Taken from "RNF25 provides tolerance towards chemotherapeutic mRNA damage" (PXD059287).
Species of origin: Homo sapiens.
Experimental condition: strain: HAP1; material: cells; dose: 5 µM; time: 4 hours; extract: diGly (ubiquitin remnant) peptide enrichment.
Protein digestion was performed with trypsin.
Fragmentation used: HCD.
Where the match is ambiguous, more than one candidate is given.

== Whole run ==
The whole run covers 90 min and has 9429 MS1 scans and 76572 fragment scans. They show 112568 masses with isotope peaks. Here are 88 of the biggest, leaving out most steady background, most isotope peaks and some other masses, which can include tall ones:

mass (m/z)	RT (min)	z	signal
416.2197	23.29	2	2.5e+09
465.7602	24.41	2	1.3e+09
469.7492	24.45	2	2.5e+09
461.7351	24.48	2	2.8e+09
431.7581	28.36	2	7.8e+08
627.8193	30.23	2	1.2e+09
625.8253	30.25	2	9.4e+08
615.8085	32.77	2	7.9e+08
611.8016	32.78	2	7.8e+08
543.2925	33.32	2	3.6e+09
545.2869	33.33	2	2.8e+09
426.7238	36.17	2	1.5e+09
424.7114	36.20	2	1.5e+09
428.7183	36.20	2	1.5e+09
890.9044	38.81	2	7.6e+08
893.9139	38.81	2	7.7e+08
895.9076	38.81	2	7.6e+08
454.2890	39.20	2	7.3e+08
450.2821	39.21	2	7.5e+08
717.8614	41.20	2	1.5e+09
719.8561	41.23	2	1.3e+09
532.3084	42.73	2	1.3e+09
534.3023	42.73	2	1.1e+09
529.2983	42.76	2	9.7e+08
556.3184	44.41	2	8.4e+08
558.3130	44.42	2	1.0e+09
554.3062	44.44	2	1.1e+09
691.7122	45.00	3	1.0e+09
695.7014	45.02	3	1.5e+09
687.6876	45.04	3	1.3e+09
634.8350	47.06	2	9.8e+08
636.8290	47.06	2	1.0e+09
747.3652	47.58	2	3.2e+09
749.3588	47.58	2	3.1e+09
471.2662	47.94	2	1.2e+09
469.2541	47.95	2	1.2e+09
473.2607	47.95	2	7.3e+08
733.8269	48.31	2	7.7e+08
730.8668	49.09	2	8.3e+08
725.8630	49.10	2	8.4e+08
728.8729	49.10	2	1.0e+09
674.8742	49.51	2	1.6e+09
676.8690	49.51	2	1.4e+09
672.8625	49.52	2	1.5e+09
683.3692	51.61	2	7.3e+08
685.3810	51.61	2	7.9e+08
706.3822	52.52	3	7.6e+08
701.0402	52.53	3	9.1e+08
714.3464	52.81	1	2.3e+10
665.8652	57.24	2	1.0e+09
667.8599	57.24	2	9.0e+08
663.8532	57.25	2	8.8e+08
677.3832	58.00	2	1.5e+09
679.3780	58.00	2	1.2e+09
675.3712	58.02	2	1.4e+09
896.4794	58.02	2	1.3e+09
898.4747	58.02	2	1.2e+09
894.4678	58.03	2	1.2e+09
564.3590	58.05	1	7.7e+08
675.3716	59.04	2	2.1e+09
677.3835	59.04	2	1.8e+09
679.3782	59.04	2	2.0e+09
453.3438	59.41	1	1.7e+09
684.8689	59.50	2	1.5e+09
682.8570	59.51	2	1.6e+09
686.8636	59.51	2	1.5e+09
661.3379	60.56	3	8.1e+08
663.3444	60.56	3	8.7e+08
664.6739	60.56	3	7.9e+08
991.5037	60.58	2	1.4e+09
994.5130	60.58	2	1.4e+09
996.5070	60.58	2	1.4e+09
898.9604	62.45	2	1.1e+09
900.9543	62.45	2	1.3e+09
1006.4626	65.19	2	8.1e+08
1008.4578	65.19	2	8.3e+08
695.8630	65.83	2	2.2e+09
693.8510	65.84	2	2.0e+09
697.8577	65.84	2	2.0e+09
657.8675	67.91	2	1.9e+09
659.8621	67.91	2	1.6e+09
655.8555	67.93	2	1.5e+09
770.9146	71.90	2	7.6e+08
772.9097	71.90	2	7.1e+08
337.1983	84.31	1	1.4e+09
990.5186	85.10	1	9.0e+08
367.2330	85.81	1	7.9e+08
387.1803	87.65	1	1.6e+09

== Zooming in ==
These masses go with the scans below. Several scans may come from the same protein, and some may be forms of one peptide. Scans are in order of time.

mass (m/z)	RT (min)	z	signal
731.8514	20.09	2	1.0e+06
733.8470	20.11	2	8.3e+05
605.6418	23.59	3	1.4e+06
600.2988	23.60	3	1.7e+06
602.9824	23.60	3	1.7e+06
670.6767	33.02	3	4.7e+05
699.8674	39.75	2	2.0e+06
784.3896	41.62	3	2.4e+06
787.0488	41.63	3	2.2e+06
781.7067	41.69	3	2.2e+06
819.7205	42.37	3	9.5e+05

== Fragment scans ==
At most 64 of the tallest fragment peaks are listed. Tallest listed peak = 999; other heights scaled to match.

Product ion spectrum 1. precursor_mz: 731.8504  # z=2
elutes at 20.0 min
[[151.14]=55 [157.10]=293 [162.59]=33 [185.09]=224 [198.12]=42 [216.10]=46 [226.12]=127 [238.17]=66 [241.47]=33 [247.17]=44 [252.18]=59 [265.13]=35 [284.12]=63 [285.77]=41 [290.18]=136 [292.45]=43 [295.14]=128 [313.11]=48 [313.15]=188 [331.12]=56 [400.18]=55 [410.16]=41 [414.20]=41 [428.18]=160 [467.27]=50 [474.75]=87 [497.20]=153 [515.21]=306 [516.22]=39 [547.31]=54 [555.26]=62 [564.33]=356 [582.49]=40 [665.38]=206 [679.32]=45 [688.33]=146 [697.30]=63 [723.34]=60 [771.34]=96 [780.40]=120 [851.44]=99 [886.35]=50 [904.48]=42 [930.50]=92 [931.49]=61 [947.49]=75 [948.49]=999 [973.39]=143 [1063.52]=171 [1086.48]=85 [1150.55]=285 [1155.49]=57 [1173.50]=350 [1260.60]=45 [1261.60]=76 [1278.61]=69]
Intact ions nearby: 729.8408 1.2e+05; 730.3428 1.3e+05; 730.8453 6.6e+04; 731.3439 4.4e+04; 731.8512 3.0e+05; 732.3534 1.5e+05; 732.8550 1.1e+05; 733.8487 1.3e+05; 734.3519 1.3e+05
Fragment ions:
151.14: y1 +K[+4.0251]
252.18: y2 +T
467.27: y4 +TN
564.33: y5 +P
665.38: y6 +T
780.40: y7 +D
851.44: y8 +A
948.49: y9 +P
474.75: y9²⁺
1063.52: y10 +D
1150.55: y11 +S
1278.61: y12 +Q
688.33: y13²⁺ +P
185.09: b2 +SP
313.15: b3 +Q
400.18: b4 +S
515.21: b5 +D
547.31: y5-NH3
1260.60: y12-H2O
295.14: b3-H2O
497.20: b5-H2O
157.10: a2
723.34: parent-NH3²⁺
198.12: internal PQ-CO
216.10: internal QS
226.12: internal PQ
284.12: internal DPA
428.18: internal PQSD
Leading candidate: SPQSDPADTPTNTK[+4.0251] (confident, 99%)
Source protein: Proliferation marker protein Ki-67 (MKI67, P46013)

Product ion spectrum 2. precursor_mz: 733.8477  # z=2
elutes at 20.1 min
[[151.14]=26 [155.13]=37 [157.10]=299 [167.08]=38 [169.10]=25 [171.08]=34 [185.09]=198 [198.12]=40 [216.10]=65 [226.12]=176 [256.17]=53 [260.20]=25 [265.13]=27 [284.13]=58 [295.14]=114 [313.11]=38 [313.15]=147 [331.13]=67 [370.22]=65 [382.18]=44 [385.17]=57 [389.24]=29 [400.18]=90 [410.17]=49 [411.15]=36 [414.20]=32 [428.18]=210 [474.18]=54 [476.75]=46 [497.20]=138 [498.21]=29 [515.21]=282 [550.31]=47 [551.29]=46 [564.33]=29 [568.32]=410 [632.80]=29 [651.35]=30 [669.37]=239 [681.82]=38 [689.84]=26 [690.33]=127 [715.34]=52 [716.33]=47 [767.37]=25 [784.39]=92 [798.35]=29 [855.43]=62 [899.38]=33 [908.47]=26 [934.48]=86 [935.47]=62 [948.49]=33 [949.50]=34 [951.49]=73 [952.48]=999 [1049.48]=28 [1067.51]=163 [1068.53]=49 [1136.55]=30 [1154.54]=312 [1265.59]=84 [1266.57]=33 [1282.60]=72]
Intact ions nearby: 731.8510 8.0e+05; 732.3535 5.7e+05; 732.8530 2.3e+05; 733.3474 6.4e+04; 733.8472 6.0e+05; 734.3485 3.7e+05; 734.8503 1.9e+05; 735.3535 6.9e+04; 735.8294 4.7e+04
Relative to scan 1, this peptide measures about 3.99 Da heavier. Recurring here: that scan's b2, b3, b4 and b5. Shifted by that mass: scan 1's y1 to 155.13, y2 to 256.17, y5 to 568.32, y6 to 669.37, y7 to 784.39.
Fragment ions:
155.13: y1 +K[+8.0142]
256.17: y2 +T
370.22: y3 +N
568.32: y5 +PT
669.37: y6 +T
784.39: y7 +D
855.43: y8 +A
952.48: y9 +P
476.75: y9²⁺
1067.51: y10 +D
1154.54: y11 +S
1282.60: y12 +Q
690.33: y13²⁺ +P
185.09: b2 +SP
313.15: b3 +Q
400.18: b4 +S
515.21: b5 +D
899.38: b9
550.31: y5-H2O
551.29: y5-NH3
651.35: y6-H2O
767.37: y7-NH3
934.48: y9-H2O
935.47: y9-NH3
1265.59: y12-NH3
632.80: y12-H2O²⁺
681.82: y13-NH3²⁺
167.08: b2-H2O
295.14: b3-H2O
382.18: b4-H2O
497.20: b5-H2O
157.10: a2
169.10: internal PA
198.12: internal PQ-CO
216.10: internal QS
226.12: internal PQ
284.13: internal DPA
313.11: internal QSD-H2O
331.13: internal QSD
385.17: internal PADT
414.20: internal TPTN
428.18: internal PQSD
Leading candidate: SPQSDPADTPTNTK[+8.0142] (confident, 99%)
Source protein: Proliferation marker protein Ki-67 (MKI67, P46013)

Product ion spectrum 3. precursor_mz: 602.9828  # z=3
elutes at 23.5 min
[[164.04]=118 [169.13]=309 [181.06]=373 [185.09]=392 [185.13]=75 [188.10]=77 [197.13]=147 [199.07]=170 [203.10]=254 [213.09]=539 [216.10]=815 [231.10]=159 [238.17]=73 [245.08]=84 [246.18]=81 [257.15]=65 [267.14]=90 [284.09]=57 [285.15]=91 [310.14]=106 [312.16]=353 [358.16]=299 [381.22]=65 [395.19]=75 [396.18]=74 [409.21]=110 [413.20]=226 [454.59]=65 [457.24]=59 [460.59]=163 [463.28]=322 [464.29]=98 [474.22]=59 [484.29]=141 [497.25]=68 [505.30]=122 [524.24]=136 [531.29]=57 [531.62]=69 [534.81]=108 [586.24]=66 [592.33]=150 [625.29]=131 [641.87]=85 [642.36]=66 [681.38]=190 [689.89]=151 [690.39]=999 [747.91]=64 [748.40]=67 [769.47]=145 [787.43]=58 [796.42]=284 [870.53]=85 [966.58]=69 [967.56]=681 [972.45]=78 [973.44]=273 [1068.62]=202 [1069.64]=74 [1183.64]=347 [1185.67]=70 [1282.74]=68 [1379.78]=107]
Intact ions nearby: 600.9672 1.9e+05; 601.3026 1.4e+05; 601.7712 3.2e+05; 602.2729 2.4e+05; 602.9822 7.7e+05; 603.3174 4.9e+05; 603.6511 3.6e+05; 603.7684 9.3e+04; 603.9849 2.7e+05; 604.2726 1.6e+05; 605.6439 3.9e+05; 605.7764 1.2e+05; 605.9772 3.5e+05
Fragment ions:
238.17: y2 +SK[+4.0251]
463.28: y4 +PQ
769.47: y7 +SSK[+4.0251]
870.53: y8 +T
967.56: y9 +P
484.29: y9²⁺
1068.62: y10 +T
534.81: y10²⁺
1183.64: y11 +D
592.33: y11²⁺
1282.74: y12 +V
641.87: y12²⁺
1379.78: y13 +P
690.39: y13²⁺
747.91: y14²⁺ +D
796.42: y15²⁺ +P
531.29: y15³⁺
216.10: b2 +SQ
681.38: y13-H2O²⁺
787.43: y15-H2O²⁺
199.07: b2-NH3
188.10: a2
169.13: internal PV-CO
185.09: internal PD-CO
197.13: internal PV
213.09: internal PD
310.14: internal PDP
312.16: internal DPV
409.21: internal PDPV
413.20: internal PVDT
505.30: internal PTSSK[+4.0251]
524.24: internal PDPVD
625.29: internal PDPVDT
531.62: y15³⁺ M+1
Leading candidate: SQPDPVDTPTSSK[+4.0251]PQSK[+4.0251] (confident, 99%)
Source protein: Proliferation marker protein Ki-67 (MKI67, P46013)

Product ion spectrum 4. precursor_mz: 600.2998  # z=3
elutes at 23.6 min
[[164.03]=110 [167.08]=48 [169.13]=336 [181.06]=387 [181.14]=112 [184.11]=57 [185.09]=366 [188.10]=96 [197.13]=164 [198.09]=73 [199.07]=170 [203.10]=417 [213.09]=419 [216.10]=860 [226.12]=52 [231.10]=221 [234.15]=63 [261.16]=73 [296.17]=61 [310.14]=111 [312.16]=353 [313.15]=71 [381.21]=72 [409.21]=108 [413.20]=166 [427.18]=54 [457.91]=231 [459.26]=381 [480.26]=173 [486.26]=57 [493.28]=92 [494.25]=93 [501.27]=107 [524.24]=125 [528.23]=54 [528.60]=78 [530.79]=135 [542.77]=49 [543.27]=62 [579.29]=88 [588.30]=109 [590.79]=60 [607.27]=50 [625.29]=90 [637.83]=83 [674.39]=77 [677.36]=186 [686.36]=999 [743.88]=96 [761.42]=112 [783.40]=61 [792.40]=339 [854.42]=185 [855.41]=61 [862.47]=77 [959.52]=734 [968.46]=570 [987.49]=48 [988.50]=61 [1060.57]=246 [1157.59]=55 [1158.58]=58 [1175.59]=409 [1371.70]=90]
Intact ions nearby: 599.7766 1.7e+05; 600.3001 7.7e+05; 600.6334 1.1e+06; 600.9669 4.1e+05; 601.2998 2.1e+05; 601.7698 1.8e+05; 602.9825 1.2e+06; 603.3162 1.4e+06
Compared with scan 3, this peptide measures about 8.05 Da lighter. The peaks in common include that scan's b2. Shifted by that mass, divided by the ion's charge: that scan's y7 to 761.42, y9 to 959.52, y9²⁺ to 480.26, y10 to 1060.57, y10²⁺ to 530.79.
Fragment ions:
234.15: y2 +SK
459.26: y4 +PQ
674.39: y6 +SK
761.42: y7 +S
381.21: y7²⁺
959.52: y9 +PT
480.26: y9²⁺
1060.57: y10 +T
530.79: y10²⁺
1175.59: y11 +D
588.30: y11²⁺
637.83: y12²⁺ +V
686.36: y13²⁺ +P
743.88: y14²⁺ +D
792.40: y15²⁺ +P
528.60: y15³⁺
216.10: b2 +SQ
313.15: b3 +P
579.29: y11-H2O²⁺
677.36: y13-H2O²⁺
783.40: y15-H2O²⁺
198.09: b2-H2O
199.07: b2-NH3
607.27: b6-NH3
188.10: a2
169.13: internal PV-CO
185.09: internal PD-CO
197.13: internal PV
213.09: internal PD
226.12: internal QP
310.14: internal PDP
312.16: internal DPV
409.21: internal PDPV
413.20: internal PVDT
427.18: internal DPVD
501.27: internal PTSSK
524.24: internal PDPVD
625.29: internal PDPVDT
Leading candidate: SQPDPVDTPTSSKPQSK (confident, 99%)
Source protein: Proliferation marker protein Ki-67 (MKI67, P46013)

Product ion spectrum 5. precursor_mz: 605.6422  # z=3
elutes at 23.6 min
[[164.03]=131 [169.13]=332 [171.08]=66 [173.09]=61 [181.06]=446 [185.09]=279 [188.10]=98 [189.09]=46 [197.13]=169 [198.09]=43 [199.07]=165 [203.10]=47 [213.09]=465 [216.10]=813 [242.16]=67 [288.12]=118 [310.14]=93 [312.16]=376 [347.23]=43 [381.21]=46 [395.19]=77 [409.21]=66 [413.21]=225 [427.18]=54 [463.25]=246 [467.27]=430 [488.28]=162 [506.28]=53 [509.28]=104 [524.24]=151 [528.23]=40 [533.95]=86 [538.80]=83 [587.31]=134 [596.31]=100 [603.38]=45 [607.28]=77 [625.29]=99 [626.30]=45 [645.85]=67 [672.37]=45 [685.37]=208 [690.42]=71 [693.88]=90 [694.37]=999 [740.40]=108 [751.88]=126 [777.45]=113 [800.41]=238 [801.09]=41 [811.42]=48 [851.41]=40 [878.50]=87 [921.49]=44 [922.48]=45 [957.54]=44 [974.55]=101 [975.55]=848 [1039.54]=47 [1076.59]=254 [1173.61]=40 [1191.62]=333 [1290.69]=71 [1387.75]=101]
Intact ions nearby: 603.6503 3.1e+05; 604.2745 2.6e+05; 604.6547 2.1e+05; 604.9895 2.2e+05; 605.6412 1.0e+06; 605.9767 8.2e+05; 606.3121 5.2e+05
Relative to scan 4, this peptide measures about 16.03 Da heavier. Shared peaks include that scan's b2. Shifted by that mass, divided by the ion's charge: that scan's y6 to 690.42, y7 to 777.45, y9 to 975.55, y9²⁺ to 488.28, y10 to 1076.59.
Fragment ions:
242.16: y2 +SK[+8.0142]
467.27: y4 +PQ
603.38: y5 +K[+8.0142]
690.42: y6 +S
777.45: y7 +S
878.50: y8 +T
975.55: y9 +P
488.28: y9²⁺
1076.59: y10 +T
538.80: y10²⁺
1191.62: y11 +D
596.31: y11²⁺
1290.69: y12 +V
645.85: y12²⁺
1387.75: y13 +P
694.37: y13²⁺
751.88: y14²⁺ +D
800.41: y15²⁺ +P
533.95: y15³⁺
216.10: b2 +SQ
957.54: y9-H2O
1173.61: y11-H2O
587.31: y11-H2O²⁺
685.37: y13-H2O²⁺
198.09: b2-H2O
199.07: b2-NH3
607.28: b6-NH3
188.10: a2
169.13: internal PV-CO
171.08: internal TS-H2O
185.09: internal PD-CO
189.09: internal TS
197.13: internal PV
213.09: internal PD
310.14: internal PDP
312.16: internal DPV
409.21: internal PDPV
413.21: internal PVDT
427.18: internal DPVD
509.28: internal PTSSK[+8.0142]
524.24: internal PDPVD
625.29: internal PDPVDT
Leading candidate: SQPDPVDTPTSSK[+8.0142]PQSK[+8.0142] (confident, 99%)
Source protein: Proliferation marker protein Ki-67 (MKI67, P46013)

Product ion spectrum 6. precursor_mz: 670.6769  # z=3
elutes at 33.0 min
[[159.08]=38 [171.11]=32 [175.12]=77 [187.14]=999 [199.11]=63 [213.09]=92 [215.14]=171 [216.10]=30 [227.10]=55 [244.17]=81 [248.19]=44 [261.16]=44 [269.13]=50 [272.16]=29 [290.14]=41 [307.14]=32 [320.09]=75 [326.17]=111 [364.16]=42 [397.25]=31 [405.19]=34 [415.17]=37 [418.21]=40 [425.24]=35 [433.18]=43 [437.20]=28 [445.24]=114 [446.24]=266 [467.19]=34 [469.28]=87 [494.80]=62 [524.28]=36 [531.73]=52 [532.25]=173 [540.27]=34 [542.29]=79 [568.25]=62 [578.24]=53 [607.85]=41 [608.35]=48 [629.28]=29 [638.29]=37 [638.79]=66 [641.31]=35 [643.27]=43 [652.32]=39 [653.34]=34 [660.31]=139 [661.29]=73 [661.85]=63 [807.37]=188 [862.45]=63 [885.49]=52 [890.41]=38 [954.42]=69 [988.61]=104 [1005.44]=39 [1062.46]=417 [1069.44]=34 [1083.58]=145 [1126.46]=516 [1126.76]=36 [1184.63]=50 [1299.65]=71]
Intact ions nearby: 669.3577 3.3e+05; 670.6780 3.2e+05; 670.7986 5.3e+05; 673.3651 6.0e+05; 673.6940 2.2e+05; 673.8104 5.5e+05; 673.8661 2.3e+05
Fragment ions:
244.17: y2 +PK
469.28: y4 +PQ
885.49: y7 +SSK[+114.0429]
1083.58: y9 +PT
542.29: y9²⁺
1184.63: y10 +T
1299.65: y11 +D
862.45: y15²⁺
159.08: b2 +AS
269.13: b3-H2O
Leading candidate: ASQPDLVDTPTSSK[+114.0429]PQPK (likely, 75%); alternatively ASQPDLVDTPTSSKPQPK[+114.0429] (unlikely, 15%)
Source protein: Proliferation marker protein Ki-67 (MKI67, P46013)
Apparently also in the isolation window: TIGDM[+15.9949]FQNQDR [z=2] - y1 175.12, b2 215.14, y2 290.14, y3 418.21, y4 532.25, y5 660.31, y6 807.37, y8 1069.44, y9 1126.46

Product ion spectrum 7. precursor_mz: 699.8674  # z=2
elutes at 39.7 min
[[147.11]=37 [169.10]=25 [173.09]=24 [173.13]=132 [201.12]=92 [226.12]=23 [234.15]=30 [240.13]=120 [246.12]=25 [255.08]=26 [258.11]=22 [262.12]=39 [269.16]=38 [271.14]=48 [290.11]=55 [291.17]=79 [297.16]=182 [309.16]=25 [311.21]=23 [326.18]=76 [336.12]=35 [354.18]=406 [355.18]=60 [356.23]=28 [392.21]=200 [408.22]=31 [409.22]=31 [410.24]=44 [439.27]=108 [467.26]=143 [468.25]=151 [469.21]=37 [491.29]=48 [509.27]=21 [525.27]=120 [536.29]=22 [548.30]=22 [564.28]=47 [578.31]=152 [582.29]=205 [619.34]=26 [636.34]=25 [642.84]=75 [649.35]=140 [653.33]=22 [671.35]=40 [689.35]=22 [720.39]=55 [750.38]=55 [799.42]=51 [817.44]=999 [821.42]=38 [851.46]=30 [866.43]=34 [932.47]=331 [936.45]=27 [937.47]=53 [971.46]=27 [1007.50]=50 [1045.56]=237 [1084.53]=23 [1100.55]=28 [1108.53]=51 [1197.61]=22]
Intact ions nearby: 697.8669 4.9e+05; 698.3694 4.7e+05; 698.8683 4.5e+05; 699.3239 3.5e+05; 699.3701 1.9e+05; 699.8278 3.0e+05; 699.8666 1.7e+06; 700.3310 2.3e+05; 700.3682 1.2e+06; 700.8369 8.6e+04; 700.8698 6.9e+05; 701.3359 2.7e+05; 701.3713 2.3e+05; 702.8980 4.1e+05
Fragment ions:
147.11: y1 +K
234.15: y2 +S
291.17: y3 +G
392.21: y4 +T
491.29: y5 +V
578.31: y6 +S
649.35: y7 +A
720.39: y8 +A
817.44: y9 +P
409.22: y9²⁺
932.47: y10 +D
1045.56: y11 +L
354.18: b2 +[-17.0265]-QK[+114.0429]
467.26: b3 +L
582.29: b4 +D
750.38: b6 +PA
821.42: b7 +A
799.42: y9-H2O
564.28: b4-H2O
326.18: a2
439.27: a3
169.10: internal PA
173.13: internal VT-CO
201.12: internal VT
240.13: internal PAA
356.23: internal K[+114.0429]L
Leading candidate: [-17.0265]-QK[+114.0429]LDPAASVTGSK (confident, 99%)
Source protein: Proliferation marker protein Ki-67 (MKI67, P46013)

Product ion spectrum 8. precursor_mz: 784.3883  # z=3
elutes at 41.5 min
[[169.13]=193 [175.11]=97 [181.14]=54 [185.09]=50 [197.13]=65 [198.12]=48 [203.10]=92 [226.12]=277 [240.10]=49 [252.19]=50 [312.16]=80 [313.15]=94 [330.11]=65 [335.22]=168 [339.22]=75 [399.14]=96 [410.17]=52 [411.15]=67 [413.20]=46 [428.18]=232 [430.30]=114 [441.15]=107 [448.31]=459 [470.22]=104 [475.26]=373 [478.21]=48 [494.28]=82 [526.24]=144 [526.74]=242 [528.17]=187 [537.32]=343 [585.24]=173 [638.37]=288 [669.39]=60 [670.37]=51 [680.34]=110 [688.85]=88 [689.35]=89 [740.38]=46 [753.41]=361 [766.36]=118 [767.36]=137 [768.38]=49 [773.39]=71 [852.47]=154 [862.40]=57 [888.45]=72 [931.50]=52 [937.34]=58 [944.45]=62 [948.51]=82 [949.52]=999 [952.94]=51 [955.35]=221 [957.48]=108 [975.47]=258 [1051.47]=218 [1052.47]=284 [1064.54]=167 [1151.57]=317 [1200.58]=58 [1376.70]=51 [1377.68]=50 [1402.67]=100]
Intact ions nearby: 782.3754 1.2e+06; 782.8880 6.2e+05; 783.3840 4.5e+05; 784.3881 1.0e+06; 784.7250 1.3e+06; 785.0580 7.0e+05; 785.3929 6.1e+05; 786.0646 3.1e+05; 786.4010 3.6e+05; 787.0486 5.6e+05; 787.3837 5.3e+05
Fragment ions:
252.19: y2 +TK[+4.0251]
339.22: y3 +S
537.32: y5 +PT
638.37: y6 +T
753.41: y7 +D
852.47: y8 +V
949.52: y9 +P
475.26: y9²⁺
1064.54: y10 +D
1151.57: y11 +S
1376.70: y13 +PQ
688.85: y13²⁺
203.10: b2 +TT
335.22: b3 +K[+4.0251]
448.31: b4 +I
888.45: b7 +PC[+125.0477]D
975.47: b8 +S
1200.58: b10 +PQ
1402.67: b12 +SD
931.50: y9-H2O
680.34: y13-NH3²⁺
185.09: b2-H2O
430.30: b4-H2O
957.48: b8-H2O
175.11: a2
169.13: internal PV-CO
197.13: internal PV
198.12: internal PQ-CO
226.12: internal PQ
312.16: internal DPV
313.15: internal SPQ
413.20: internal PVDT
428.18: internal DSPQ
441.15: internal PC[+125.0477]D
528.17: internal PC[+125.0477]DS
689.35: y13²⁺ M+1
Leading candidate: TTK[+4.0251]IPC[+125.0477]DSPQSDPVDTPTSTK[+4.0251] (probable, 90%)
Source protein: Proliferation marker protein Ki-67 (MKI67, P46013)

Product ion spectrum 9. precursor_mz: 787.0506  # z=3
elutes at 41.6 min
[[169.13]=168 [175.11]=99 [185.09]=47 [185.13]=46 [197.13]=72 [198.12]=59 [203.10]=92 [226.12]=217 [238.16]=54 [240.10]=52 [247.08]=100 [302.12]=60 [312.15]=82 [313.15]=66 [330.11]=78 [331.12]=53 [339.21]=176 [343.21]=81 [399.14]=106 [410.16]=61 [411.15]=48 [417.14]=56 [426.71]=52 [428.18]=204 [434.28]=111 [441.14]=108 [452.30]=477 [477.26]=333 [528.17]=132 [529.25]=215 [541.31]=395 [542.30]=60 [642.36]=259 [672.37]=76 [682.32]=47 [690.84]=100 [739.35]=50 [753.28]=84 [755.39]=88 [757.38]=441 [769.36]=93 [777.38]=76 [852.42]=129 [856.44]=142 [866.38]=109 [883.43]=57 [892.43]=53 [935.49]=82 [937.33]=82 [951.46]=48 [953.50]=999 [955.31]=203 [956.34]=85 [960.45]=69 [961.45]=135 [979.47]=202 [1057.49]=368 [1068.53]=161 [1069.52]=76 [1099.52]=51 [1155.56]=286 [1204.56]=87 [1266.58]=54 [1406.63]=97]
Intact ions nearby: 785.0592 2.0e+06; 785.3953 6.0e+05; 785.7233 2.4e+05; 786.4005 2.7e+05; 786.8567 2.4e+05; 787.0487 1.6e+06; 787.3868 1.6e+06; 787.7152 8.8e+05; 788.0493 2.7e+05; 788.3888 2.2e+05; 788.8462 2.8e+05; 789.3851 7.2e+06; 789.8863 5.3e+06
Fragment ions:
343.21: y3 +STK[+8.0142]
541.31: y5 +PT
642.36: y6 +T
757.38: y7 +D
856.44: y8 +V
953.50: y9 +P
477.26: y9²⁺
1068.53: y10 +D
1155.56: y11 +S
690.84: y13²⁺ +PQ
203.10: b2 +TT
339.21: b3 +K[+8.0142]
452.30: b4 +I
892.43: b7 +PC[+125.0477]D
979.47: b8 +S
1204.56: b10 +PQ
1406.63: b12 +SD
238.16: y2-H2O
935.49: y9-H2O
1266.58: y12-NH3
682.32: y13-NH3²⁺
185.09: b2-H2O
434.28: b4-H2O
961.45: b8-H2O
175.11: a2
951.46: a8
169.13: internal PV-CO
197.13: internal PV
198.12: internal PQ-CO
226.12: internal PQ
312.15: internal DPV
313.15: internal SPQ
428.18: internal DSPQ
441.14: internal PC[+125.0477]D
753.28: internal PC[+125.0477]DSPQ
Leading candidate: TTK[+8.0142]IPC[+125.0477]DSPQSDPVDTPTSTK[+8.0142] (probable, 90%)
Source protein: Proliferation marker protein Ki-67 (MKI67, P46013)

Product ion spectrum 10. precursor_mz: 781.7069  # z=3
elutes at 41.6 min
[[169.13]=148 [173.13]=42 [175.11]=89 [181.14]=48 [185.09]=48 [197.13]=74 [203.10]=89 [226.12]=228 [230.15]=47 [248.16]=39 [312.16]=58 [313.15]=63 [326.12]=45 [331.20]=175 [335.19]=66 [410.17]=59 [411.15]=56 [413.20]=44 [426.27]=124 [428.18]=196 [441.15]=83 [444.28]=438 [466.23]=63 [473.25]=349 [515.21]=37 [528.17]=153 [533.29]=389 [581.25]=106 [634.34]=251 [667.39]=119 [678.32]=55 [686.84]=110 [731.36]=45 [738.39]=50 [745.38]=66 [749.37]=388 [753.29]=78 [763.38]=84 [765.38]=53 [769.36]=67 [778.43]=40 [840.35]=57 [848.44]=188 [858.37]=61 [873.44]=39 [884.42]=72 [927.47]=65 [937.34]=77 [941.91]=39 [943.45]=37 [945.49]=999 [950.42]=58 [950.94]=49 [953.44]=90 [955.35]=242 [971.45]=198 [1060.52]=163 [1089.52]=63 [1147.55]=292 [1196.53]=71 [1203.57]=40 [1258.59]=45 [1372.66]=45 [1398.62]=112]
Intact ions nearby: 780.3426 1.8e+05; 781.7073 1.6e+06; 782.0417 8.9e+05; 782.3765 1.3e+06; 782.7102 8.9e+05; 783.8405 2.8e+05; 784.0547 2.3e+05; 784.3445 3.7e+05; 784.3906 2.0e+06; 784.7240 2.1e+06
Fragment ions:
248.16: y2 +TK
335.19: y3 +S
533.29: y5 +PT
634.34: y6 +T
749.37: y7 +D
848.44: y8 +V
945.49: y9 +P
473.25: y9²⁺
1060.52: y10 +D
1147.55: y11 +S
1372.66: y13 +PQ
686.84: y13²⁺
950.42: y17²⁺
203.10: b2 +TT
331.20: b3 +K
444.28: b4 +I
884.42: b7 +PC[+125.0477]D
971.45: b8 +S
1398.62: b12
230.15: y2-H2O
731.36: y7-H2O
927.47: y9-H2O
1258.59: y12-NH3
678.32: y13-NH3²⁺
941.91: y17-NH3²⁺
185.09: b2-H2O
426.27: b4-H2O
953.44: b8-H2O
175.11: a2
169.13: internal PV-CO
197.13: internal PV
226.12: internal PQ
312.16: internal DPV
313.15: internal SPQ
326.12: internal PC[+125.0477]
413.20: internal PVDT
428.18: internal DSPQ
441.15: internal PC[+125.0477]D
528.17: internal PC[+125.0477]DS
Leading candidate: TTKIPC[+125.0477]DSPQSDPVDTPTSTK (probable, 90%)
Source protein: Proliferation marker protein Ki-67 (MKI67, P46013)

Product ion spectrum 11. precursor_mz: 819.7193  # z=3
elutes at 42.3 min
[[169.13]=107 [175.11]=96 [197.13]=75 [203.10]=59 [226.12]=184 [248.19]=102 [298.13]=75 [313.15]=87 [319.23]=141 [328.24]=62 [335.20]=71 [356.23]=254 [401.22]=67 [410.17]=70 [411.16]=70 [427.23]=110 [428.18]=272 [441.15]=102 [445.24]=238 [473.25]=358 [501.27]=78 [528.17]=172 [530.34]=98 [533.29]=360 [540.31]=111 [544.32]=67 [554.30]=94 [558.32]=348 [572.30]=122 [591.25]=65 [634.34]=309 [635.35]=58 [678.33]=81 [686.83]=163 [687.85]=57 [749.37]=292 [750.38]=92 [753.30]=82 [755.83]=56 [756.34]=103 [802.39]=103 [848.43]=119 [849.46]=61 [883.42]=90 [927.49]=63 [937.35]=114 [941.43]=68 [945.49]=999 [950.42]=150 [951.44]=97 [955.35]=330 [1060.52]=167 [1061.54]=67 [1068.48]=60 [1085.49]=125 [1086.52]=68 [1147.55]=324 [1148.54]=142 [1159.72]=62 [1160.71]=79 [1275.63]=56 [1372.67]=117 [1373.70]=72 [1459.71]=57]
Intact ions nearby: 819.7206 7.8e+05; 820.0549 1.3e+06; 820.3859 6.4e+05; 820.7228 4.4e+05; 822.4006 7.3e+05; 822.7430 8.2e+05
Against scan 10, this peptide measures about 114.04 Da heavier. Shared peaks include scan 10's y8, y9, y9²⁺, y10, y11, y13, y13²⁺ and y17²⁺. Moved by the same mass: scan 10's b3 to 445.24, b4 to 558.32, b8 to 1085.49.
Fragment ions:
335.20: y3 +STK
533.29: y5 +PT
634.34: y6 +T
749.37: y7 +D
848.43: y8 +V
945.49: y9 +P
473.25: y9²⁺
1060.52: y10 +D
1147.55: y11 +S
1275.63: y12 +Q
1372.67: y13 +P
686.83: y13²⁺
1459.71: y14 +S
950.42: y17²⁺ +PC[+125.0477]D
203.10: b2 +TT
445.24: b3 +K[+114.0429]
558.32: b4 +I
1085.49: b8
927.49: y9-H2O
678.33: y13-NH3²⁺
941.43: y17-H2O²⁺
427.23: b3-H2O
540.31: b4-H2O
1068.48: b8-NH3
175.11: a2
169.13: internal PV-CO
197.13: internal PV
226.12: internal PQ
313.15: internal SPQ
328.24: internal K[+114.0429]I-CO
356.23: internal K[+114.0429]I
428.18: internal DSPQ
441.15: internal PC[+125.0477]D
528.17: internal PC[+125.0477]DS
Leading candidate: TTK[+114.0429]IPC[+125.0477]DSPQSDPVDTPTSTK (probable, 90%)
Source protein: Proliferation marker protein Ki-67 (MKI67, P46013)

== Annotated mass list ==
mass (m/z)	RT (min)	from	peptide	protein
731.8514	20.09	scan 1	SPQSDPADTPTNTK[+4.0251]	MKI67
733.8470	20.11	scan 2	SPQSDPADTPTNTK[+8.0142]	MKI67
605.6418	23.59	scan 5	SQPDPVDTPTSSK[+8.0142]PQSK[+8.0142]	MKI67
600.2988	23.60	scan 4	SQPDPVDTPTSSKPQSK	MKI67
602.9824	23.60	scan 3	SQPDPVDTPTSSK[+4.0251]PQSK[+4.0251]	MKI67
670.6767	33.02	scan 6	ASQPDLVDTPTSSK[+114.0429]PQPK (site uncertain)	MKI67
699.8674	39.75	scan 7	[-17.0265]-QK[+114.0429]LDPAASVTGSK	MKI67
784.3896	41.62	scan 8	TTK[+4.0251]IPC[+125.0477]DSPQSDPVDTPTSTK[+4.0251]	MKI67
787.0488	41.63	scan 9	TTK[+8.0142]IPC[+125.0477]DSPQSDPVDTPTSTK[+8.0142]	MKI67
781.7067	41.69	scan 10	TTKIPC[+125.0477]DSPQSDPVDTPTSTK	MKI67
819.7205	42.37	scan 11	TTK[+114.0429]IPC[+125.0477]DSPQSDPVDTPTSTK	MKI67

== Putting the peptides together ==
- Scans 1, 2, 3, 4, 5, 6, 7, 8, 9, 10 and 11: 5 peptides of Proliferation marker protein Ki-67 (MKI67, P46013). These scans cover residues 1246-1266, 1440-1452, 1496-1512, 1739-1756 and 1861-1874 of its 3256 residues.